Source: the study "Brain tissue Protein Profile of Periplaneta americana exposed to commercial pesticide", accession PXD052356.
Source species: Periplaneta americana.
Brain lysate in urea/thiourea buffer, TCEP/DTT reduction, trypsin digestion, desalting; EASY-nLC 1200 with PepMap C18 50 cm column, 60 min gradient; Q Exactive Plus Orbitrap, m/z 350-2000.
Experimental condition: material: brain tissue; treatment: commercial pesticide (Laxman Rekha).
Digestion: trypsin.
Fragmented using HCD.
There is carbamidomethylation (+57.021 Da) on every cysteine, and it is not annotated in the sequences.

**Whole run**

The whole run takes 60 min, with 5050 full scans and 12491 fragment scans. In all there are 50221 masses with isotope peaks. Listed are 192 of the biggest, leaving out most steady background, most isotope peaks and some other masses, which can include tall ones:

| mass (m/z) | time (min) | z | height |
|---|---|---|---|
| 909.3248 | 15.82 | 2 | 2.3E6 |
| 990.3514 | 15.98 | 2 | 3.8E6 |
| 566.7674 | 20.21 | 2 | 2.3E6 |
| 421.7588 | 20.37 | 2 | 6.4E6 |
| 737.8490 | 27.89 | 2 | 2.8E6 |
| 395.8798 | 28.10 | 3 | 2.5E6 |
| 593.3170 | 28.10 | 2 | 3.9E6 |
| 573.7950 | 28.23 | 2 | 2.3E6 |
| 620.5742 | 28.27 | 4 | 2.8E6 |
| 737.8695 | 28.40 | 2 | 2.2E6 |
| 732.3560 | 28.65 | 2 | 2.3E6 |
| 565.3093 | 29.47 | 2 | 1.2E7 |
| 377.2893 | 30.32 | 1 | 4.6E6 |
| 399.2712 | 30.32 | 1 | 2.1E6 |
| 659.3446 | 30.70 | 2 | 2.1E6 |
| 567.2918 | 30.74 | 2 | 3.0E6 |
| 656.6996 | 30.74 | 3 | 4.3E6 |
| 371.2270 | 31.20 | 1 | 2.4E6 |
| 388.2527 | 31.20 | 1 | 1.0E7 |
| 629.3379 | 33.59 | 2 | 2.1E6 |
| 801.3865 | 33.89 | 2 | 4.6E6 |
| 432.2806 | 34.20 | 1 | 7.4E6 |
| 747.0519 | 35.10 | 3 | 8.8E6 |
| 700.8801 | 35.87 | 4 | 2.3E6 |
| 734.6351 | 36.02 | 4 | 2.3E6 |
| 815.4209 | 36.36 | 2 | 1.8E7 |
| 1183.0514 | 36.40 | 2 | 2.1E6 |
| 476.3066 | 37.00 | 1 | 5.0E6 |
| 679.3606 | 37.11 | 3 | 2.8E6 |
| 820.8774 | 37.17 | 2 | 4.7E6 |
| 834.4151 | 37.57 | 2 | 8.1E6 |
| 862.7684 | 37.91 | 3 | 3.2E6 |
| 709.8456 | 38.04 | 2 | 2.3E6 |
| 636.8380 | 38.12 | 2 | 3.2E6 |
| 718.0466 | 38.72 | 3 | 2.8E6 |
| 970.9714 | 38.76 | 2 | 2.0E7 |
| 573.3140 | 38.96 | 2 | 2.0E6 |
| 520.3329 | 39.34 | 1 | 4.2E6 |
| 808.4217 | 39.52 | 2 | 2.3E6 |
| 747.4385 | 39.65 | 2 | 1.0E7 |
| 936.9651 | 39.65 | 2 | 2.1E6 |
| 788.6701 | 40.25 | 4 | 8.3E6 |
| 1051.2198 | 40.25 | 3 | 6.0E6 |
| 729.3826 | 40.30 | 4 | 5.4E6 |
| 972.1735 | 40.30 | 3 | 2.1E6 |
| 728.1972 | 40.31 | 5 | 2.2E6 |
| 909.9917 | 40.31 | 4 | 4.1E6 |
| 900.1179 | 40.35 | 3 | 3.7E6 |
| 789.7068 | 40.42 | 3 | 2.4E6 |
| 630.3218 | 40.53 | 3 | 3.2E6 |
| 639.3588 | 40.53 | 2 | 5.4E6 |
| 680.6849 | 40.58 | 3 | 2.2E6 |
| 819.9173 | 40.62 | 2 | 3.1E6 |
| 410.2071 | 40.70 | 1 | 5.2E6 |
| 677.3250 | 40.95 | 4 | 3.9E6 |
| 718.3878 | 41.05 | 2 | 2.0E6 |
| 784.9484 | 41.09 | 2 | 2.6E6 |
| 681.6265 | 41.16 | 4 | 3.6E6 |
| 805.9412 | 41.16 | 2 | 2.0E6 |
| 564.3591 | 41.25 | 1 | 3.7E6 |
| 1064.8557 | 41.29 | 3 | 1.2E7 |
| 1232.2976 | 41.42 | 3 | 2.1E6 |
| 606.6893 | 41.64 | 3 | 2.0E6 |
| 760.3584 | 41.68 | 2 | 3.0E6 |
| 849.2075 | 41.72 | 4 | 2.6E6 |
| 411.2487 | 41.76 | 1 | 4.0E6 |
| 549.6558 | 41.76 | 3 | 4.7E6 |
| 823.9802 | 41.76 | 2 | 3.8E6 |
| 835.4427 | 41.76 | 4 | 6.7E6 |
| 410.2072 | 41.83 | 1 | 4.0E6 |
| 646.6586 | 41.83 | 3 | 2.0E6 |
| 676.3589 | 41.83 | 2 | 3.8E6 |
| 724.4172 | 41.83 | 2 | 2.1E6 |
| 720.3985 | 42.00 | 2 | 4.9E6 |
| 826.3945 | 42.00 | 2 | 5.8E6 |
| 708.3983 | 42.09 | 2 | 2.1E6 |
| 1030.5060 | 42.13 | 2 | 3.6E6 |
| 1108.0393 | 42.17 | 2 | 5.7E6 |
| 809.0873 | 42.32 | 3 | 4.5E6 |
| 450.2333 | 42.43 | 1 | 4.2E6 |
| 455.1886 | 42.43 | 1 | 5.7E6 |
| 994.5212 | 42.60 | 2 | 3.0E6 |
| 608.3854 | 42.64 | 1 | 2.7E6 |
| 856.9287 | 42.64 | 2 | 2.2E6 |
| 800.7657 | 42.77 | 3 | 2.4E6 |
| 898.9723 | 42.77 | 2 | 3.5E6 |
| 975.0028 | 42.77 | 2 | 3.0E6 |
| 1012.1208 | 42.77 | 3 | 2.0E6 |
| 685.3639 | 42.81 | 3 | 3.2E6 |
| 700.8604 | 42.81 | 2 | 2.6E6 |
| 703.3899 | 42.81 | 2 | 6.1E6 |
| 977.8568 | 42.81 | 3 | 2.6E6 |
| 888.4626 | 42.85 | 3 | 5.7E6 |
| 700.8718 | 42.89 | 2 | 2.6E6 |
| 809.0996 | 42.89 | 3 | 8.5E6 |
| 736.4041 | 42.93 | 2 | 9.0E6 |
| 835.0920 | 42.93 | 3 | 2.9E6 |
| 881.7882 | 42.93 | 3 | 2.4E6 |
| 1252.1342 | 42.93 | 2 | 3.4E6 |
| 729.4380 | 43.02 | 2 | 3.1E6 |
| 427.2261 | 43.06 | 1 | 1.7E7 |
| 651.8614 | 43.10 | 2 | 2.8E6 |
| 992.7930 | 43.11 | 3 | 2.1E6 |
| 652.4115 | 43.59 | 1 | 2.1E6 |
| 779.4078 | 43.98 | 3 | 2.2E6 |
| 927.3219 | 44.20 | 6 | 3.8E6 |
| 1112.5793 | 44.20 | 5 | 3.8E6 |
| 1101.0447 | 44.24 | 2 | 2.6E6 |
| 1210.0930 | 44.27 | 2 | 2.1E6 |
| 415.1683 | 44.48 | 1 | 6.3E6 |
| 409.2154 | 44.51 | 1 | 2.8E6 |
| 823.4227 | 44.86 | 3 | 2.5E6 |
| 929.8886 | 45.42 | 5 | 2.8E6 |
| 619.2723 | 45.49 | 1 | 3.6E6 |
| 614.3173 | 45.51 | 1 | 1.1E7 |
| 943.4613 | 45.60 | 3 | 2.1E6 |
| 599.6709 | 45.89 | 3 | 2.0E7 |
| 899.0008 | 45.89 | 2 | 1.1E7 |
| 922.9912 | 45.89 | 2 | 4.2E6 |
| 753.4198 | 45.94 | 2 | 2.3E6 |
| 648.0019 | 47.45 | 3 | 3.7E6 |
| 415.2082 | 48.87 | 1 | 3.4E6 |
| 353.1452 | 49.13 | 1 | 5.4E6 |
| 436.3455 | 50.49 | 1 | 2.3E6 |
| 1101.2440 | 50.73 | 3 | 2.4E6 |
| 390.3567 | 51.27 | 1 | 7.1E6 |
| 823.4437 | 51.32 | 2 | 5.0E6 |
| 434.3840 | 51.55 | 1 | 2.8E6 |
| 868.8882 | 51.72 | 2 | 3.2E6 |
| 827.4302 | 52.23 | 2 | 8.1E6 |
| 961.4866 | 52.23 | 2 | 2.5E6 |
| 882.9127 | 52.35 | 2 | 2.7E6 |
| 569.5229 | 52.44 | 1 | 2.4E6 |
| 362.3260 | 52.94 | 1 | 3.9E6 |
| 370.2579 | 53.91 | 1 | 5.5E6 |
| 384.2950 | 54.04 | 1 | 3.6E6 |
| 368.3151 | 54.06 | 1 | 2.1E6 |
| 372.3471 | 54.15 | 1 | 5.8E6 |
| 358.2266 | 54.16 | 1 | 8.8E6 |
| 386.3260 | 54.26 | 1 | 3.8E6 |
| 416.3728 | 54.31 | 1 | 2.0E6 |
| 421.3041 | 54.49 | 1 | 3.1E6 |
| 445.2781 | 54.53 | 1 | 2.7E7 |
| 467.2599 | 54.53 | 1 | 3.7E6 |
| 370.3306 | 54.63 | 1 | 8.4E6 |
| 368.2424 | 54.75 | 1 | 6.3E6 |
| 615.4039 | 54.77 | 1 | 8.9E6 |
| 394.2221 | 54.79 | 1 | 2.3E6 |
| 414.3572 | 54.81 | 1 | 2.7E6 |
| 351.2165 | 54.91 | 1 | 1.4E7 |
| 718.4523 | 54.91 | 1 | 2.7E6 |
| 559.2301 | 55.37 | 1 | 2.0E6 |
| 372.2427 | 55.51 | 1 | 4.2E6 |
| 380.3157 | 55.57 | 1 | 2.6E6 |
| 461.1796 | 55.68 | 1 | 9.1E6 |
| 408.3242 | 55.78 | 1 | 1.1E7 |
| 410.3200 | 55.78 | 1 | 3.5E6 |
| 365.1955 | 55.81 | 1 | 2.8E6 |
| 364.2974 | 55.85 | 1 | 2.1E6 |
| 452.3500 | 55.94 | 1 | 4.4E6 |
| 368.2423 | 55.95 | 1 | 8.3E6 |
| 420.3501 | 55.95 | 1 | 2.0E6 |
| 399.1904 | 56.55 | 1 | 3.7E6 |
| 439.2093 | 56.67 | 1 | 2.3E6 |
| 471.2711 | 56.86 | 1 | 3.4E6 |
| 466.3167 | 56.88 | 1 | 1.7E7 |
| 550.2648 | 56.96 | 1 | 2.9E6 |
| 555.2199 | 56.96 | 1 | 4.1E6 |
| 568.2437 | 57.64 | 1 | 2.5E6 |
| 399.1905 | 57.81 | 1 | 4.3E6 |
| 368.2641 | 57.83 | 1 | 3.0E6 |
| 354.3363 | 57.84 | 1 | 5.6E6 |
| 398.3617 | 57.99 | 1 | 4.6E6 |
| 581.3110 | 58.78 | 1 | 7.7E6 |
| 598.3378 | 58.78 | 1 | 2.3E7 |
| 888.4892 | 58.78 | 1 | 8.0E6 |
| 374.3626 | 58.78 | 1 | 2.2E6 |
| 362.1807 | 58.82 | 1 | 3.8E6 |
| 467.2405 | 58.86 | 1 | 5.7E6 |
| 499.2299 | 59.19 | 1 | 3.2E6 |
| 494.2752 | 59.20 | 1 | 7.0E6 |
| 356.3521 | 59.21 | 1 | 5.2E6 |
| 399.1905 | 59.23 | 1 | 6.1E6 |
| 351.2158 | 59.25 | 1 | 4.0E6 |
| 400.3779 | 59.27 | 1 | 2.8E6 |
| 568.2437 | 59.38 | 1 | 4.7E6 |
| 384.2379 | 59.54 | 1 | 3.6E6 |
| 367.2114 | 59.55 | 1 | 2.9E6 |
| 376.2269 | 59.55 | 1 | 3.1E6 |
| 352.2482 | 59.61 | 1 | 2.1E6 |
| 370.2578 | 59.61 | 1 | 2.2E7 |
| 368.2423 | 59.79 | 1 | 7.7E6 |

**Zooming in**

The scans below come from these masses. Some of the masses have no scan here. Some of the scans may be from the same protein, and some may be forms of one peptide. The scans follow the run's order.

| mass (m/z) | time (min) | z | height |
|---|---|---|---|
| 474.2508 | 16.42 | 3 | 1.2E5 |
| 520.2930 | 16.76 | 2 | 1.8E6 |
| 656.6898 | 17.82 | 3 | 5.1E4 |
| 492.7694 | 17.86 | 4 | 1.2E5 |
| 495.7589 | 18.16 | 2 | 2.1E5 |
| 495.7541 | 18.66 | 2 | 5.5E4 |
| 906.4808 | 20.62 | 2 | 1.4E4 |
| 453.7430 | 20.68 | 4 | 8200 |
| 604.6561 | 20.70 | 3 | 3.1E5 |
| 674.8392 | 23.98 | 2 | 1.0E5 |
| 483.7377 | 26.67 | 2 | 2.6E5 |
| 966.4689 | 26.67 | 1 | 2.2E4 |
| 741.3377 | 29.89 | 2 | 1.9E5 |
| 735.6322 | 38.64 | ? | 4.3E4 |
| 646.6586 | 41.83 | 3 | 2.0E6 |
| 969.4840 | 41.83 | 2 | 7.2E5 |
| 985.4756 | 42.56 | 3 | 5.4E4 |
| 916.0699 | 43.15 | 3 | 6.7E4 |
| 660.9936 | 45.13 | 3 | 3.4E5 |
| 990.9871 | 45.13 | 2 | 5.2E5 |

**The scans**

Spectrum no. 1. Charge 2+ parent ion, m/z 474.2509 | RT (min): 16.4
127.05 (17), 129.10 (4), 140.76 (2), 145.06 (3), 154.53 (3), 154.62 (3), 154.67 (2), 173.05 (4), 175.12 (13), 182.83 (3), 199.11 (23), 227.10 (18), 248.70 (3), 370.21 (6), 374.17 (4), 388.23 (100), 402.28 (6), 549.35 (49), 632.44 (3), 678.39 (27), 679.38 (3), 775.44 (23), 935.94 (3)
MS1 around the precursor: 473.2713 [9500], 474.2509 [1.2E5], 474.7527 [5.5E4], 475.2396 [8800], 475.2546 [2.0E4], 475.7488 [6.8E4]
Sequences that fit:
  GDPEFVKR	90%
Source protein: Troponin T (TNT, Q9XZ71)
Peak assignments: y1 at 175.12, y3 at 402.28, y4 at 549.35, y5 at 678.39, y6 at 775.44, y6++ at 388.23, b2 at 173.05, a2 at 145.06, int. PE-CO at 199.11, int. PE at 227.10

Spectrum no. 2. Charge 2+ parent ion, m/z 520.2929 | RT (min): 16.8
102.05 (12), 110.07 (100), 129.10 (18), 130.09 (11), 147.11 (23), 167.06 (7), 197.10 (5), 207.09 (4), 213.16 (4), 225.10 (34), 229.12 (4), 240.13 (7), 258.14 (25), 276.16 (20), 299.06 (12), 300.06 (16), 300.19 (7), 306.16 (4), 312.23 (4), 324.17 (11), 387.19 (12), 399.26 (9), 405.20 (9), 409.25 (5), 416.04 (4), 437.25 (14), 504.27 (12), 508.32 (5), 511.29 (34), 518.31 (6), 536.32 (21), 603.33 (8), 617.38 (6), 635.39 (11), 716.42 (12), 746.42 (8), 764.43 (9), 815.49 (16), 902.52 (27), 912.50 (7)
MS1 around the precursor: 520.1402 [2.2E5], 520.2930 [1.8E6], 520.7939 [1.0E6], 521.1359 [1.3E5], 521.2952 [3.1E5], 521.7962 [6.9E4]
Sequences that fit:
  HSVIVVEEK	99%
Source protein: Troponin T (TNT, Q9XZ71)
Peak assignments: y1 at 147.11, y2 at 276.16, y3 at 405.20, y4 at 504.27, y5 at 603.33, y6 at 716.42, y7 at 815.49, y8 at 902.52, b2 at 225.10, b3 at 324.17, b4 at 437.25, b5 at 536.32, b6 at 635.39, b7 at 764.43, y1-H2O at 129.10, y1-NH3 at 130.09, y2-H2O at 258.14, y3-H2O at 387.19, b2-H2O at 207.09, b3-H2O at 306.16, b5-H2O at 518.31, b6-H2O at 617.38, b7-H2O at 746.42, a2 at 197.10, a4 at 409.25, a5 at 508.32, precursor-H2O++ at 511.29, int. VI at 213.16, int. VE at 229.12, int. SVI at 300.19, int. VIV at 312.23, int. SVIV at 399.26, imm E at 102.05, imm H at 110.07

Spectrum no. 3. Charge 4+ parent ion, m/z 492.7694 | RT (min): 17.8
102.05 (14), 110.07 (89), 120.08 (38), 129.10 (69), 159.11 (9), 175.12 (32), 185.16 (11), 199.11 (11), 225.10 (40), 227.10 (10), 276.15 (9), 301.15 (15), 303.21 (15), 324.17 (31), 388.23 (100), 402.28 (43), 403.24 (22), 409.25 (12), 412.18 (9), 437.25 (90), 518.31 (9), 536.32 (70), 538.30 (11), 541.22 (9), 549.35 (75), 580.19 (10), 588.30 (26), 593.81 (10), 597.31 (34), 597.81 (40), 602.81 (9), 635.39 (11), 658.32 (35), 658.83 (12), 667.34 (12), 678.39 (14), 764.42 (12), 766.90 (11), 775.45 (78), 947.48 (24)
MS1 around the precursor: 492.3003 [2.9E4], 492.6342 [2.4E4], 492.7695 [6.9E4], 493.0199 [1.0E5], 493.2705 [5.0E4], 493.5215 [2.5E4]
Against scan 2, this peptide measures about 928.48 Da heavier. Recurring here: scan 2's b2, b3, b4, b5, b6 and b7.
Sequences that fit:
  HSVIVVEEKGDPEFVKR	99%
Source protein: Troponin T (TNT, Q9XZ71)
Peak assignments: y1 at 175.12, y2 at 303.21, y3 at 402.28, y4 at 549.35, y5 at 678.39, y6 at 775.45, y6++ at 388.23, y9++ at 538.30, y10++ at 602.81, y11++ at 667.34, b2 at 225.10, b3 at 324.17, b4 at 437.25, b5 at 536.32, b6 at 635.39, b7 at 764.42, b11++ at 597.31, y10-H2O++ at 593.81, b5-H2O at 518.31, b11-H2O++ at 588.30, a4 at 409.25, int. PE-CO at 199.11, int. PE at 227.10, int. KGD at 301.15, imm E at 102.05, imm H at 110.07, imm F at 120.08, b11++ isotope at 597.81

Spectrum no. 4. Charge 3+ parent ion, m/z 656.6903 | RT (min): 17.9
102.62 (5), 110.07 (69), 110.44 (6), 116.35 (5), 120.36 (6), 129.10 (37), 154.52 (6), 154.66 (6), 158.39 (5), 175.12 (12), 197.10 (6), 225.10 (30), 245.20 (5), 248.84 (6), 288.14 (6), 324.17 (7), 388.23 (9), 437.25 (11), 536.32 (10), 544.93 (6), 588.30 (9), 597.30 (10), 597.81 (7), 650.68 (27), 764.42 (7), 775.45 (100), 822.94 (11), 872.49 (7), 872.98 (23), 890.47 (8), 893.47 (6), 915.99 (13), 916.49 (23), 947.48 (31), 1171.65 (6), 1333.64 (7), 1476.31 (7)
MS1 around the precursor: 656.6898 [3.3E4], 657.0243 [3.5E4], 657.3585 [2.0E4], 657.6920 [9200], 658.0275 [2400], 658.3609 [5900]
The same neutral mass as scan 3, in a different charge state and at about the same time. The peaks in common include that scan's b3, b4, b5, b7, b11++, y1, y6 and y6++.
Sequences that fit:
  HSVIVVEEKGDPEFVKR	99%
Source protein: Troponin T (TNT, Q9XZ71)
Peak assignments: y1 at 175.12, y6 at 775.45, y6++ at 388.23, y7 at 890.47, y8 at 947.48, y14++ at 822.94, y15++ at 872.49, y16++ at 915.99, b2 at 225.10, b3 at 324.17, b4 at 437.25, b5 at 536.32, b7 at 764.42, b8 at 893.47, b11++ at 597.30, b11-H2O++ at 588.30, a2 at 197.10, precursor-H2O+++ at 650.68, imm H at 110.07, y16++ isotope at 916.49

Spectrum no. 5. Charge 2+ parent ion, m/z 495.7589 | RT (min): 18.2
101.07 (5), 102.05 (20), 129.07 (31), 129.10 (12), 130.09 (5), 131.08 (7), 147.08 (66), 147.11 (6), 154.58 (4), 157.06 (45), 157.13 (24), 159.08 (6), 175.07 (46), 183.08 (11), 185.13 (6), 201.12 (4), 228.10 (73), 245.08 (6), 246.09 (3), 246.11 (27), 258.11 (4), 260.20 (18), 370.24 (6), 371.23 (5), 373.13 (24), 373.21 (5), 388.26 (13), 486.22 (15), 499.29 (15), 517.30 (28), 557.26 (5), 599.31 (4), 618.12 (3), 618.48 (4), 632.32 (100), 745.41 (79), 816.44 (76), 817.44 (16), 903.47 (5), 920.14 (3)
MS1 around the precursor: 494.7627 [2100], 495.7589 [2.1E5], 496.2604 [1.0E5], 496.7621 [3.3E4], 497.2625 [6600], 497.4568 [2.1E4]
Sequences that fit:
  SSALDEQLK	99%
Source protein: Troponin T (TNT, Q9XZ71)
Peak assignments: y1 at 147.11, y2 at 260.20, y3 at 388.26, y4 at 517.30, y5 at 632.32, y6 at 745.41, y6++ at 373.21, y7 at 816.44, y8 at 903.47, b2 at 175.07, b3 at 246.11, y1-H2O at 129.10, y1-NH3 at 130.09, y3-H2O at 370.24, y3-NH3 at 371.23, y4-H2O at 499.29, b2-H2O at 157.06, b3-H2O at 228.10, a2 at 147.08, int. SA-CO at 131.08, int. AL-CO at 157.13, int. SA at 159.08, int. AL at 185.13, int. DE at 245.08, int. EQ at 258.11, int. DEQ at 373.13, int. LDEQ at 486.22, imm Q at 101.07, imm E at 102.05

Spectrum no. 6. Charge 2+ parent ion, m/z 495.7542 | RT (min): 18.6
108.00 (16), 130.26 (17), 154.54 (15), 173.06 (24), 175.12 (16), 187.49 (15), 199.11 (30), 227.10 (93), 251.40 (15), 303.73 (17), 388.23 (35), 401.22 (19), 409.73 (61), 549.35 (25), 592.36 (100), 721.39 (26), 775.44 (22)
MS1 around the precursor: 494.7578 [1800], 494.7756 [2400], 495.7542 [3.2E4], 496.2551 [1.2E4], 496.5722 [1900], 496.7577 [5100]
Compared with scan 1, the neutral mass is about 43.01 Da heavier. Shared peaks include scan 1's b2 and y1. Moved by the same mass, divided by the ion's charge: scan 1's y4 to 592.36, y5 to 721.39, y6++ to 409.73.
Sequences that fit:
  GDPEFVK(+43.01)R	85%
Source protein: Troponin T (TNT, Q9XZ71)
Peak assignments: y1 at 175.12, y4 at 592.36, y5 at 721.39, y6++ at 409.73, b2 at 173.06, y6-NH3++ at 401.22, int. PE-CO at 199.11, int. PE at 227.10

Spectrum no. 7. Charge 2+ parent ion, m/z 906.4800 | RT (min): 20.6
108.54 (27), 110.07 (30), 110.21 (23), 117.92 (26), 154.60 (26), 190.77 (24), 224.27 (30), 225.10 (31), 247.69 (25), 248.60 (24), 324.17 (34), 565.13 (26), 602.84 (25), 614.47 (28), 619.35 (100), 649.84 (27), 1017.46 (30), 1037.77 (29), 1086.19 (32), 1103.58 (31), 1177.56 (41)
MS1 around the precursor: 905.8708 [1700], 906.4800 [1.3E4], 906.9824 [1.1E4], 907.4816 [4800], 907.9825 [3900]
Against scan 3, the neutral mass is about 156.10 Da lighter. The peaks in common include scan 3's b2 and b3. Shifted by that mass: that scan's y6 to 619.35 (y5 here).
Sequences that fit:
  HSVIVVEEKGDPEFVK	90%
Source protein: Troponin T (TNT, Q9XZ71)
Peak assignments: y5 at 619.35, y10 at 1177.56, b2 at 225.10, b3 at 324.17, imm H at 110.07

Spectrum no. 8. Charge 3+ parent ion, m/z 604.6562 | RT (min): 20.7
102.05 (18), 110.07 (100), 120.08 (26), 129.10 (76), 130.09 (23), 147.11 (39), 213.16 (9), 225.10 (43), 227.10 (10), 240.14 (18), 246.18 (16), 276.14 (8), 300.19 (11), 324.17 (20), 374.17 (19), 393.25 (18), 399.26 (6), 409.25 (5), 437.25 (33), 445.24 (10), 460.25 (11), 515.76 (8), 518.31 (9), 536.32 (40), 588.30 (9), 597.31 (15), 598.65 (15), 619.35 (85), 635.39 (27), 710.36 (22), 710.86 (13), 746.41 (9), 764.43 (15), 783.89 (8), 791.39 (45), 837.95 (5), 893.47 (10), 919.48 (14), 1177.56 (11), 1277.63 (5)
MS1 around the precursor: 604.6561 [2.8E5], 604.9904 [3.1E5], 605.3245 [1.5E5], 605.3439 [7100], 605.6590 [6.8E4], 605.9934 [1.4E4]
Same neutral mass as scan 7, at another charge and at about the same time. Shared peaks include that scan's b2, b3, y5 and y10.
Sequences that fit:
  HSVIVVEEKGDPEFVK	99%
Source protein: Troponin T (TNT, Q9XZ71)
Peak assignments: y1 at 147.11, y2 at 246.18, y3 at 393.25, y5 at 619.35, y7 at 791.39, y8 at 919.48, y8++ at 460.25, y10 at 1177.56, y15++ at 837.95, b2 at 225.10, b3 at 324.17, b4 at 437.25, b5 at 536.32, b6 at 635.39, b7 at 764.43, b8 at 893.47, b11++ at 597.31, b13++ at 710.36, b14++ at 783.89, y1-H2O at 129.10, y1-NH3 at 130.09, y9-H2O++ at 515.76, b5-H2O at 518.31, b7-H2O at 746.41, b11-H2O++ at 588.30, a4 at 409.25, precursor-H2O+++ at 598.65, int. VI at 213.16, int. PE at 227.10, int. SVI at 300.19, int. PEF at 374.17, imm E at 102.05, imm H at 110.07, imm F at 120.08

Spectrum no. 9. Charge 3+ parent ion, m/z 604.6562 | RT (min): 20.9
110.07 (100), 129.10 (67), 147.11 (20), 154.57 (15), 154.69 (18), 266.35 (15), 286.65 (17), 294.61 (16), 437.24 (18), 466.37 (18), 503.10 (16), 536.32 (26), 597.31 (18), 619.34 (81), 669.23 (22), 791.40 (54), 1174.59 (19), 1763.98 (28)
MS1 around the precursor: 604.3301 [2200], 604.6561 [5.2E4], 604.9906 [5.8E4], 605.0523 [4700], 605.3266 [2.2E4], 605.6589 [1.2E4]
Same precursor as scan 8 and at about the same time. Shared peaks include that scan's b4, b5, b11++, y1, y5 and y7.
Sequences that fit:
  HSVIVVEEKGDPEFVK	90%
Source protein: Troponin T (TNT, Q9XZ71)
Peak assignments: y1 at 147.11, y5 at 619.34, y7 at 791.40, b4 at 437.24, b5 at 536.32, b11++ at 597.31, y1-H2O at 129.10, imm H at 110.07

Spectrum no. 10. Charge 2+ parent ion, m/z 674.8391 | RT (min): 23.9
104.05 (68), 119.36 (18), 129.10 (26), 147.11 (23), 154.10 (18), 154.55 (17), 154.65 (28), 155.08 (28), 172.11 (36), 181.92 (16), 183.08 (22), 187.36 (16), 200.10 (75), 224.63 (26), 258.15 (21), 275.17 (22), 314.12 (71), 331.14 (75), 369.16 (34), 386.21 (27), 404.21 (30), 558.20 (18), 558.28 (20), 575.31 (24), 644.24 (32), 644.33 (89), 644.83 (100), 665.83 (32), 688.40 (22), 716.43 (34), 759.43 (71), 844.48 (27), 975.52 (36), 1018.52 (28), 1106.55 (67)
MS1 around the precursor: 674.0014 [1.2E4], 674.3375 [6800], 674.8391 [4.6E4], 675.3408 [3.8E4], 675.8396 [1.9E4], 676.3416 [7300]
Sequences that fit:
  QAMMQALK(+43.01)EQK	90%
Source protein: Troponin T (TNT, Q9XZ71)
Peak assignments: y1 at 147.11, y2 at 275.17, y3 at 404.21, y4 at 575.31, y5 at 688.40, y6 at 759.43, y8 at 1018.52, b2 at 200.10, b3 at 331.14, y1-H2O at 129.10, y2-NH3 at 258.15, y3-H2O at 386.21, y4-NH3 at 558.28, b2-NH3 at 183.08, b3-NH3 at 314.12, a2 at 172.11, precursor-H2O++ at 665.83, imm M at 104.05

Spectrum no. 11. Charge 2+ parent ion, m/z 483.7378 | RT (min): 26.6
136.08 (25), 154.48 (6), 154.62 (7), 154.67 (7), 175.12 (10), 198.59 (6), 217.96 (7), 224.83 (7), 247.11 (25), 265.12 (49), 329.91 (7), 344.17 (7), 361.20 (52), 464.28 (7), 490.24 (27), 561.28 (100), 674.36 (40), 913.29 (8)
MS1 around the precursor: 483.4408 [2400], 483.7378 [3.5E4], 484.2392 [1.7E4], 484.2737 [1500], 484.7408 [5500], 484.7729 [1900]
Sequences that fit:
  EYIAEWR	99%
Source protein: Troponin T (TNT, Q9XZ71)
Peak assignments: y1 at 175.12, y2 at 361.20, y3 at 490.24, y4 at 561.28, y5 at 674.36, y2-NH3 at 344.17, a2 at 265.12, imm Y at 136.08

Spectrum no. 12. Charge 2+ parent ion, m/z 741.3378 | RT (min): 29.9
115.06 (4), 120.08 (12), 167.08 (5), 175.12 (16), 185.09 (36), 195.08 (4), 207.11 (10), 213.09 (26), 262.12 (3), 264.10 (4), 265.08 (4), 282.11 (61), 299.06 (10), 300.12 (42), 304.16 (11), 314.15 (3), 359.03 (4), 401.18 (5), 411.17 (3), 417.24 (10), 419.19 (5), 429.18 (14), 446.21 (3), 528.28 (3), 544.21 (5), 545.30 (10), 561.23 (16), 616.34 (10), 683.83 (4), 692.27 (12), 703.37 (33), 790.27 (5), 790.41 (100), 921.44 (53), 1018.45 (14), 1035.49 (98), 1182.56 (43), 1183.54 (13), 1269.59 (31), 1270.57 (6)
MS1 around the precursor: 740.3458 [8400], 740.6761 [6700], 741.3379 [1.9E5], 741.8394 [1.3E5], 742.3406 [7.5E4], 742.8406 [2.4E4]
Sequences that fit:
  DPSFNMSSAQIER	99%
Source protein: Troponin T (TNT, Q9XZ71)
Peak assignments: y1 at 175.12, y2 at 304.16, y3 at 417.24, y4 at 545.30, y5 at 616.34, y6 at 703.37, y7 at 790.41, y8 at 921.44, y9 at 1035.49, y10 at 1182.56, y11 at 1269.59, y12++ at 683.83, b2 at 213.09, b3 at 300.12, b5 at 561.23, b6 at 692.27, y4-NH3 at 528.28, b2-H2O at 195.08, b3-H2O at 282.11, b4-H2O at 429.18, b5-NH3 at 544.21, a2 at 185.09, int. FN at 262.12, int. PSFN at 446.21, imm F at 120.08

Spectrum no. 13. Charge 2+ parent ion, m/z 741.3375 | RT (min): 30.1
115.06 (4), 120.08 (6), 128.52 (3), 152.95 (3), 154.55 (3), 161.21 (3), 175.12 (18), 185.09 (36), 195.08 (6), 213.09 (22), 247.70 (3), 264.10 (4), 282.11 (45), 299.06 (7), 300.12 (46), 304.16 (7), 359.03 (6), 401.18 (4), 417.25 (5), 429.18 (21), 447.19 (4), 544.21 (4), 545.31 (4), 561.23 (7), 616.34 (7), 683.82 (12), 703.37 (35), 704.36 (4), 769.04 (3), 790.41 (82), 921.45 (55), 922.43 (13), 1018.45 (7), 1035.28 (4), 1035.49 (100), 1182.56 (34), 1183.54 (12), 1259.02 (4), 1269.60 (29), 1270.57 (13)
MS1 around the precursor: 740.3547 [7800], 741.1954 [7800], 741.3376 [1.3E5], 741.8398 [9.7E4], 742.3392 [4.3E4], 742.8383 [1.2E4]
Same precursor as scan 12 and at about the same time. Shared peaks include scan 12's y5, y6, y7, y8, y9, y10, y11 and y12++.
Sequences that fit:
  DPSFNMSSAQIER	99%
Source protein: Troponin T (TNT, Q9XZ71)
Peak assignments: y1 at 175.12, y2 at 304.16, y3 at 417.25, y4 at 545.31, y5 at 616.34, y6 at 703.37, y7 at 790.41, y8 at 921.45, y9 at 1035.49, y10 at 1182.56, y11 at 1269.60, y12++ at 683.82, b2 at 213.09, b3 at 300.12, b4 at 447.19, b5 at 561.23, y9-NH3 at 1018.45, b2-H2O at 195.08, b3-H2O at 282.11, b4-H2O at 429.18, b5-NH3 at 544.21, a2 at 185.09, imm F at 120.08

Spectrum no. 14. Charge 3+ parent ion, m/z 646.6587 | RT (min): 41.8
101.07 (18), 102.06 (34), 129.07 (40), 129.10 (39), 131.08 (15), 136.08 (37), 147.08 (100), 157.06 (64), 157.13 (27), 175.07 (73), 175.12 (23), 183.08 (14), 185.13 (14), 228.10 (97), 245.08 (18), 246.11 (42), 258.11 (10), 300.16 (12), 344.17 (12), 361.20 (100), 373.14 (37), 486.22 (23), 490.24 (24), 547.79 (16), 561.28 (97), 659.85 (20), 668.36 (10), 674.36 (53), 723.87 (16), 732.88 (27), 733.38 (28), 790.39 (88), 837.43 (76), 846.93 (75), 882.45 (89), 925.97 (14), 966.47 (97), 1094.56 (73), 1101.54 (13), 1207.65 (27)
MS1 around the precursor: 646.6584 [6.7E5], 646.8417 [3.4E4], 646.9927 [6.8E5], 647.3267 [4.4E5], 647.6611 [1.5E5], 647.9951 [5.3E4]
Relative to scan 5, this peptide measures about 947.45 Da heavier. Shared peaks include scan 5's b2 and b3. Shifted by that mass, divided by the ion's charge: that scan's y1 to 1094.56 (y8 here), y2 to 1207.65 (y9 here), y6++ to 846.93 (y13++ here).
Sequences that fit:
  SSALDEQLKEYIAEWR	99%
Source protein: Troponin T (TNT, Q9XZ71)
Peak assignments: y1 at 175.12, y2 at 361.20, y3 at 490.24, y4 at 561.28, y5 at 674.36, y6 at 837.43, y7 at 966.47, y8 at 1094.56, y8++ at 547.79, y9 at 1207.65, y10++ at 668.36, y11++ at 732.88, y12++ at 790.39, y13++ at 846.93, y14++ at 882.45, y15++ at 925.97, b2 at 175.07, b3 at 246.11, b10 at 1101.54, y2-NH3 at 344.17, y10-NH3++ at 659.85, y11-H2O++ at 723.87, b2-H2O at 157.06, b3-H2O at 228.10, a2 at 147.08, int. AL-CO at 157.13, int. AL at 185.13, int. DE at 245.08, int. EQ at 258.11, int. ALD at 300.16, int. DEQ at 373.14, int. LDEQ at 486.22, imm Q at 101.07, imm E at 102.06, imm Y at 136.08, y11++ isotope at 733.38

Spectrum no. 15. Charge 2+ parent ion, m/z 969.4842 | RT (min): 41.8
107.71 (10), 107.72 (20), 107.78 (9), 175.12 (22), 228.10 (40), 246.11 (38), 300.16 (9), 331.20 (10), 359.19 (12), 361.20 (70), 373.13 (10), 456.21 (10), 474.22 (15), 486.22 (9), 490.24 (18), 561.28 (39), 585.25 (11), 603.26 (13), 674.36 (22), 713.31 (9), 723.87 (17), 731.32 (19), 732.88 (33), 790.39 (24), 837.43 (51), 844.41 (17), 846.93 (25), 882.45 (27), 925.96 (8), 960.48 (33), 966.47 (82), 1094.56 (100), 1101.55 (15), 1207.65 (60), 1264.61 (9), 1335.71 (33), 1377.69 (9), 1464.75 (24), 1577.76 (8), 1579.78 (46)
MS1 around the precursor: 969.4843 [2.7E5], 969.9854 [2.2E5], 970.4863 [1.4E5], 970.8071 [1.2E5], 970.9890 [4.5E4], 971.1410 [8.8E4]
The same neutral mass as scan 14, at another charge and at about the same time. The peaks in common include that scan's y7, y8, y9, y11++, y12++, y13++, y14++ and y15++.
Sequences that fit:
  SSALDEQLKEYIAEWR	99%
Source protein: Troponin T (TNT, Q9XZ71)
Peak assignments: y1 at 175.12, y2 at 361.20, y3 at 490.24, y4 at 561.28, y5 at 674.36, y6 at 837.43, y7 at 966.47, y8 at 1094.56, y9 at 1207.65, y10 at 1335.71, y11 at 1464.75, y11++ at 732.88, y12 at 1579.78, y12++ at 790.39, y13++ at 846.93, y14++ at 882.45, y15++ at 925.96, b3 at 246.11, b4 at 359.19, b5 at 474.22, b6 at 603.26, b7 at 731.32, b8 at 844.41, b10 at 1101.55, b11 at 1264.61, b12 at 1377.69, b14 at 1577.76, y11-H2O++ at 723.87, b3-H2O at 228.10, b5-H2O at 456.21, b6-H2O at 585.25, b7-H2O at 713.31, a4 at 331.20, precursor-H2O++ at 960.48, int. ALD at 300.16, int. DEQ at 373.13, int. LDEQ at 486.22

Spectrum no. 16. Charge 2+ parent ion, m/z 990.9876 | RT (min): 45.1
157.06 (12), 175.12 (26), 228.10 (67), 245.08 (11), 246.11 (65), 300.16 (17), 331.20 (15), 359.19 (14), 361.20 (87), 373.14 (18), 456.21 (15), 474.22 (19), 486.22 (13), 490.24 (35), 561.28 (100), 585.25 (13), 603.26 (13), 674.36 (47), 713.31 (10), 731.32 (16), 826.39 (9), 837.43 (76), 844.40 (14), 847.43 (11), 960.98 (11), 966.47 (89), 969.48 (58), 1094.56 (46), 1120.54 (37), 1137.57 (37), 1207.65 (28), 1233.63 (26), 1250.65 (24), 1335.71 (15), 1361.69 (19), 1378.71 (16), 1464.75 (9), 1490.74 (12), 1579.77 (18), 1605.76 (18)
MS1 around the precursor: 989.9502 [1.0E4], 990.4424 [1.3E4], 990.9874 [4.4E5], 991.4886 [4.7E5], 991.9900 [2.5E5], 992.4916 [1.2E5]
Relative to scan 14, the neutral mass is about 43.01 Da heavier. Shared peaks include that scan's b3, y1, y2, y3, y4, y5, y6 and y7. Moved by the same mass: that scan's y8 to 1137.57, y9 to 1250.65.
Sequences that fit:
  SSALDEQLK(+43.01)EYIAEWR	90%
Source protein: Troponin T (TNT, Q9XZ71)
Peak assignments: y1 at 175.12, y2 at 361.20, y3 at 490.24, y4 at 561.28, y5 at 674.36, y6 at 837.43, y7 at 966.47, y8 at 1137.57, y9 at 1250.65, y10 at 1378.71, b3 at 246.11, b4 at 359.19, b5 at 474.22, b6 at 603.26, b7 at 731.32, b8 at 844.40, y8-NH3 at 1120.54, y9-NH3 at 1233.63, y10-NH3 at 1361.69, y11-NH3 at 1490.74, y12-NH3 at 1605.76, b2-H2O at 157.06, b3-H2O at 228.10, b5-H2O at 456.21, b6-H2O at 585.25, b7-H2O at 713.31, b8-H2O at 826.39, a4 at 331.20, int. DE at 245.08, int. ALD at 300.16, int. DEQ at 373.14, int. LDEQ at 486.22

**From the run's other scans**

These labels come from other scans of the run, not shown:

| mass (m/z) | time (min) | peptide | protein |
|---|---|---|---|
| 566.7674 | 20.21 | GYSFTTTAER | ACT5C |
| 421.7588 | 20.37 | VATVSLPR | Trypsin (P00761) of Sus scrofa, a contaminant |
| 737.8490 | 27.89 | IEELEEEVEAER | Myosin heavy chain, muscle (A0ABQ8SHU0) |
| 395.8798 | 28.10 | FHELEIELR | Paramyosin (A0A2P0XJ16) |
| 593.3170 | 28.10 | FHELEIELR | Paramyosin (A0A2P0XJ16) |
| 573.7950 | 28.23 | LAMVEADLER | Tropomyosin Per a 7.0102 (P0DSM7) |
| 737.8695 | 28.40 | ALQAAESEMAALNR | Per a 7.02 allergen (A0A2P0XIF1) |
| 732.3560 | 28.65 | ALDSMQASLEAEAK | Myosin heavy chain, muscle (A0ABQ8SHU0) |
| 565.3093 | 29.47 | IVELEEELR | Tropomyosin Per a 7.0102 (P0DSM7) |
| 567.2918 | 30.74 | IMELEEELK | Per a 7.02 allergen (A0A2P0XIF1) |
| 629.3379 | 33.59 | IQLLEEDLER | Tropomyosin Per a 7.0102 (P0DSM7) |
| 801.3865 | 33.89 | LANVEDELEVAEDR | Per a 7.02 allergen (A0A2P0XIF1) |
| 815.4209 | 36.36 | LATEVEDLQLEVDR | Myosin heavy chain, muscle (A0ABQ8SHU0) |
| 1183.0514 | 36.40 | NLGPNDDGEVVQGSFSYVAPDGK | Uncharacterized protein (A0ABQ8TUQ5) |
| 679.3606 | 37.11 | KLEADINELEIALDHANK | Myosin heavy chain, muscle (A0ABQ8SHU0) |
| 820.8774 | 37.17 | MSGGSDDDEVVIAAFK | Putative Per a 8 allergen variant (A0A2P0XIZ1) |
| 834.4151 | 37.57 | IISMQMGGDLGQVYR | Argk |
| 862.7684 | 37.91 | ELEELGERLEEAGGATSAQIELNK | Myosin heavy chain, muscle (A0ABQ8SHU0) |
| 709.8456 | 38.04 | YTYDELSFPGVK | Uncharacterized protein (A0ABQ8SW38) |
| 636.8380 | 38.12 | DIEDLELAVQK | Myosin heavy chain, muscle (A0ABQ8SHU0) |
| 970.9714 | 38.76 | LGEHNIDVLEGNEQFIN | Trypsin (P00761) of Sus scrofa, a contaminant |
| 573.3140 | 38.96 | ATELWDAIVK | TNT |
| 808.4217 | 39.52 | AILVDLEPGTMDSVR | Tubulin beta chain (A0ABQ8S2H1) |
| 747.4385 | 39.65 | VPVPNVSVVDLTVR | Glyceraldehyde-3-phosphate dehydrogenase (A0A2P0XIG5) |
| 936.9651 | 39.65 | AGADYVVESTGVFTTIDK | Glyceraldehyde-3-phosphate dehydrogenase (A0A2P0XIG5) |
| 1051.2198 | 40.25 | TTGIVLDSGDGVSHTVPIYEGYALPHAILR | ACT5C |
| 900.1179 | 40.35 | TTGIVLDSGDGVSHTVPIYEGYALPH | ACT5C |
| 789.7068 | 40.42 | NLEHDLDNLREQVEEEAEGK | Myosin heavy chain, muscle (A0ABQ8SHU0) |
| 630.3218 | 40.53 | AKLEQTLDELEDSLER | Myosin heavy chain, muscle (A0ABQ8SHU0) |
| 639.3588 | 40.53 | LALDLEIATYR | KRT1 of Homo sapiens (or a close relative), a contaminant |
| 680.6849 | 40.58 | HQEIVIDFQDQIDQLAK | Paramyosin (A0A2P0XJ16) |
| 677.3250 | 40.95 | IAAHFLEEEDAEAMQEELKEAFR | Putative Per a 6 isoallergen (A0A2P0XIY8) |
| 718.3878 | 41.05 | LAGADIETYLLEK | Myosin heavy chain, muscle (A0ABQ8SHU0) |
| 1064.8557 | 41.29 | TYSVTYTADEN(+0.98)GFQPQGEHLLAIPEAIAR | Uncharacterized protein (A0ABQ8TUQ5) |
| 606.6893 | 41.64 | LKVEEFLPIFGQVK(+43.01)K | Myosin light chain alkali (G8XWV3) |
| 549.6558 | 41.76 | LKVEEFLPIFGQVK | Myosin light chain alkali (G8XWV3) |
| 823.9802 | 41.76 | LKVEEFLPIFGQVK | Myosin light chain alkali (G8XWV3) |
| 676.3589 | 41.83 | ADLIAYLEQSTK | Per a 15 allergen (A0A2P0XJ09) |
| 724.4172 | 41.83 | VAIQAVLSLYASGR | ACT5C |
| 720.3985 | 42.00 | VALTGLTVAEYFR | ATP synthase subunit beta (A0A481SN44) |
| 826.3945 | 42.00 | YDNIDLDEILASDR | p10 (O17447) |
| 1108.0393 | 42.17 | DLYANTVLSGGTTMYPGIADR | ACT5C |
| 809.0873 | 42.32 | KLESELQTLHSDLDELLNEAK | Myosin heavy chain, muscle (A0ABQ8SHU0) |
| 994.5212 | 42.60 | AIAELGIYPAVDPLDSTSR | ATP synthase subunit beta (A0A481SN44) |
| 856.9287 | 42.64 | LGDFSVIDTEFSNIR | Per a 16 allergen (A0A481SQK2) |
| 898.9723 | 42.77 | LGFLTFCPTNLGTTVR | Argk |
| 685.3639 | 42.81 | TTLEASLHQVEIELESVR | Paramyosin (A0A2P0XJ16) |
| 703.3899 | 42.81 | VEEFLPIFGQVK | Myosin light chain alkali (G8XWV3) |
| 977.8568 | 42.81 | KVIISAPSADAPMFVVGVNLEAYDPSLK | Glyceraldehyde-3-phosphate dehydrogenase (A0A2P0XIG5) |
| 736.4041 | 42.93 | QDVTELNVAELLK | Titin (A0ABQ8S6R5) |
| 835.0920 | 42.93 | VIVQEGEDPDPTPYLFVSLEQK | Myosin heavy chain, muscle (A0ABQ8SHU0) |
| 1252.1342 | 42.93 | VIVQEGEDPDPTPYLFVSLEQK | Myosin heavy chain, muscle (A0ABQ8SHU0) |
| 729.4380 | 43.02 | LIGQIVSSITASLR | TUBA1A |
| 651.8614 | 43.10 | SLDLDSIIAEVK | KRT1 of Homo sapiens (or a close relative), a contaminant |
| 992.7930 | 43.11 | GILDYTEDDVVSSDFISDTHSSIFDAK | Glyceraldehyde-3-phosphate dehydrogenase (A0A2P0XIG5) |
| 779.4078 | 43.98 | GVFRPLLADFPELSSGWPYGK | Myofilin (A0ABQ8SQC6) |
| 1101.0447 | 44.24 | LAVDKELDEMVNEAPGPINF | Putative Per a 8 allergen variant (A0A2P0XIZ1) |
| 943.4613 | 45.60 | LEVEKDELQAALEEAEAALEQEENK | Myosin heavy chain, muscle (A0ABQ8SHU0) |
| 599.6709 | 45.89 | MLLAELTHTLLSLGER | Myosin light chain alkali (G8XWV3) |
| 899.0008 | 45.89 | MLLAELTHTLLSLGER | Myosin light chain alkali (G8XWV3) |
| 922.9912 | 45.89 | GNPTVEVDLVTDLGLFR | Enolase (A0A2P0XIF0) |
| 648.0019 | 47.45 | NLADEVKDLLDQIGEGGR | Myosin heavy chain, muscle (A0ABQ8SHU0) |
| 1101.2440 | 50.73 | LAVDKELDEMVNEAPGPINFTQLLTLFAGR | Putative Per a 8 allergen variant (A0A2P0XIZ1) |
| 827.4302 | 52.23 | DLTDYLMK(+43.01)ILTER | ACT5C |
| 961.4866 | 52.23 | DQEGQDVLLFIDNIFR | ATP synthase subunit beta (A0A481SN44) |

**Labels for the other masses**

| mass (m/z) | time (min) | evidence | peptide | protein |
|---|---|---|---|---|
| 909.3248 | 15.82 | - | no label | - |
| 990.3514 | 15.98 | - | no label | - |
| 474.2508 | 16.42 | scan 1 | GDPEFVKR | TNT |
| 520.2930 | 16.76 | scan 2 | HSVIVVEEK | TNT |
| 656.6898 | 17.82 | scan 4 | HSVIVVEEKGDPEFVKR | TNT |
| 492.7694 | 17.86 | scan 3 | HSVIVVEEKGDPEFVKR | TNT |
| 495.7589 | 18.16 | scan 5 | SSALDEQLK | TNT |
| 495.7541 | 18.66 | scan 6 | GDPEFVK(+43.01)R | TNT |
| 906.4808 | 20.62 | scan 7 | HSVIVVEEKGDPEFVK | TNT |
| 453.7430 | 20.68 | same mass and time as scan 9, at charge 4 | HSVIVVEEKGDPEFVK | TNT |
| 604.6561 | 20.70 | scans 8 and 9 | HSVIVVEEKGDPEFVK | TNT |
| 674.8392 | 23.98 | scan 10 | QAMMQALK(+43.01)EQK | TNT |
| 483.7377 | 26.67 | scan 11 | EYIAEWR | TNT |
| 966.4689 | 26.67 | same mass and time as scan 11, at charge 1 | EYIAEWR | TNT |
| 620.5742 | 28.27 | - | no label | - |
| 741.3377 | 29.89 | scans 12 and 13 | DPSFNMSSAQIER | TNT |
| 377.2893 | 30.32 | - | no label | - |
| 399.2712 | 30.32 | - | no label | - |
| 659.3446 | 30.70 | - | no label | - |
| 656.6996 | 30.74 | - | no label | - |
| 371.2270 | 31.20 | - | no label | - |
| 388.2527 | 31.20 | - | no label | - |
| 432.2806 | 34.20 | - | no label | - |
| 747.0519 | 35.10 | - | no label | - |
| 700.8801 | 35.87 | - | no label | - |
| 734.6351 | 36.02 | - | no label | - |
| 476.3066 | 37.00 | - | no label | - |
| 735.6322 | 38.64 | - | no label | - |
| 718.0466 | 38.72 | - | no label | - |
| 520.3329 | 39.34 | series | likely a PEG-type polymer or detergent, one of a series 44.026 Da apart in neutral mass | - |
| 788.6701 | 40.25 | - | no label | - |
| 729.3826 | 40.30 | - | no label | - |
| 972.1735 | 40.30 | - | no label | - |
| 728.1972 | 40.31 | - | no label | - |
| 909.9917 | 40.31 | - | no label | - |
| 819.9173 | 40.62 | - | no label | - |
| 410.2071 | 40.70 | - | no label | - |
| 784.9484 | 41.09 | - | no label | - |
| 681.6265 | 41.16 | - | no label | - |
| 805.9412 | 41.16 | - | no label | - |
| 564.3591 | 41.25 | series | likely a PEG-type polymer or detergent, one of a series 44.026 Da apart in neutral mass | - |
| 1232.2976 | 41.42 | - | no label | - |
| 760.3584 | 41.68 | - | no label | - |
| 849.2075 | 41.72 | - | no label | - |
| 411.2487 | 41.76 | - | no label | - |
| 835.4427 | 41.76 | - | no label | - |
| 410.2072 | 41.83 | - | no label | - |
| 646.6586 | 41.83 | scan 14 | SSALDEQLKEYIAEWR | TNT |
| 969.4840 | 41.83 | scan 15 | SSALDEQLKEYIAEWR | TNT |
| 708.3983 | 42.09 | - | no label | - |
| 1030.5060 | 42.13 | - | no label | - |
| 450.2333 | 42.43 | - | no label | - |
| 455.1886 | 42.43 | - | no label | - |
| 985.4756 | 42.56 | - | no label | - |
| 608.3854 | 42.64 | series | likely a PEG-type polymer or detergent, one of a series 44.026 Da apart in neutral mass | - |
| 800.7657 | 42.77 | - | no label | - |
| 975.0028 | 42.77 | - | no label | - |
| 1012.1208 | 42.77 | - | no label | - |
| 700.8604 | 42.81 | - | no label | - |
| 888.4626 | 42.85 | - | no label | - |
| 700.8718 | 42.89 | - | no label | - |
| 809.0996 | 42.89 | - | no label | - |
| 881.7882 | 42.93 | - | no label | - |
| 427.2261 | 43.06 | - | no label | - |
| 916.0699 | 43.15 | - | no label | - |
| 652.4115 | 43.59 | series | likely a PEG-type polymer or detergent, one of a series 44.026 Da apart in neutral mass | - |
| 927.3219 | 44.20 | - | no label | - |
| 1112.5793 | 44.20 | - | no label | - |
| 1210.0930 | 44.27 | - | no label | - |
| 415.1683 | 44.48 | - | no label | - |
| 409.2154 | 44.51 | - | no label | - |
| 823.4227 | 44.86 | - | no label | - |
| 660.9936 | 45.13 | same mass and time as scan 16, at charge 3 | SSALDEQLK(+43.01)EYIAEWR | TNT |
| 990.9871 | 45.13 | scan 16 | SSALDEQLK(+43.01)EYIAEWR | TNT |
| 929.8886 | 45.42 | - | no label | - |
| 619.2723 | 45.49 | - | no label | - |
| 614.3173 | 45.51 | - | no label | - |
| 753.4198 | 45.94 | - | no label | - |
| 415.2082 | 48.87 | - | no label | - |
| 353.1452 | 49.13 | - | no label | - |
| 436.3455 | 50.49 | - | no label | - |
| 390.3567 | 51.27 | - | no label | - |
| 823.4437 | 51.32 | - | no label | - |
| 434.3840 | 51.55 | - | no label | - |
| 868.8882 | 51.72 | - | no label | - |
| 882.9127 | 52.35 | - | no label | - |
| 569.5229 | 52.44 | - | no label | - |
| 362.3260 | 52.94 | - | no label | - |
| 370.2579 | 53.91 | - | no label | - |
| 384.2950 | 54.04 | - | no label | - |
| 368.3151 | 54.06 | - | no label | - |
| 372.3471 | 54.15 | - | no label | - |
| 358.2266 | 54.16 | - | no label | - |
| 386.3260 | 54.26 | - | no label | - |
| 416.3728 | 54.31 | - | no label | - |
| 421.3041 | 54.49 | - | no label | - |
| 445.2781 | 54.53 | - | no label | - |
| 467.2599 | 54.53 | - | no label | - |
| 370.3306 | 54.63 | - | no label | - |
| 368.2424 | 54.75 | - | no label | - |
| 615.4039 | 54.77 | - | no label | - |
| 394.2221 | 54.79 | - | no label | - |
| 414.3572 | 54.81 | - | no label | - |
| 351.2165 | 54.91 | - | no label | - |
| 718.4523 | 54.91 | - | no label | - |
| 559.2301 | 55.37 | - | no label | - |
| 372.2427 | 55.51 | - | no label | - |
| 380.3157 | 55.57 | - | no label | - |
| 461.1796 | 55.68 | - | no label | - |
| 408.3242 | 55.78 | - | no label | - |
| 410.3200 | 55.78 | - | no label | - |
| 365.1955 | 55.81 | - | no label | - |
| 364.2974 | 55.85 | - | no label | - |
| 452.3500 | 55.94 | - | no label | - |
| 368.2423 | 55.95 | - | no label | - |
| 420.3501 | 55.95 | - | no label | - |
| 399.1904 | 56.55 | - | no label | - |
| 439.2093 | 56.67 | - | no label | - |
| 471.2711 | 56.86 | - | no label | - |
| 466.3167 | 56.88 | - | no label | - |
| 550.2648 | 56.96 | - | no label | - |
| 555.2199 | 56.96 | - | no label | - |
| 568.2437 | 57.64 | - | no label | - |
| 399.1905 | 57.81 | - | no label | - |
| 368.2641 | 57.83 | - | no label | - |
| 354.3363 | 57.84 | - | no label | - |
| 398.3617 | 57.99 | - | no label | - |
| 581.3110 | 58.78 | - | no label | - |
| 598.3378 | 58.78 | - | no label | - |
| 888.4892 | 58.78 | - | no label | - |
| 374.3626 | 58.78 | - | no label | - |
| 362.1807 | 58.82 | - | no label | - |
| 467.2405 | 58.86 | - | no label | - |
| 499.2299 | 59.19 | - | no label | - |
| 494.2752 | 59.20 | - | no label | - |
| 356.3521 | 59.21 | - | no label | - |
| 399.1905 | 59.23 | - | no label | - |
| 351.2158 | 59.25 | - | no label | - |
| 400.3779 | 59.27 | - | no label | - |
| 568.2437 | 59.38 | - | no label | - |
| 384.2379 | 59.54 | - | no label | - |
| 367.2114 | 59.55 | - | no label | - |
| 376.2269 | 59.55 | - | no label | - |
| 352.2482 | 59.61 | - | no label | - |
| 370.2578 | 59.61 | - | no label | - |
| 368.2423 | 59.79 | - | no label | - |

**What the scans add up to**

- Scans 1, 2, 3, 4, 5, 6, 7, 8, 9, 10, 11, 12, 13, 14, 15 and 16: 9 peptides of Troponin T (TNT, Q9XZ71). These scans cover residues 22-38, 43-58, 127-137 and 150-162 of its 384 residues.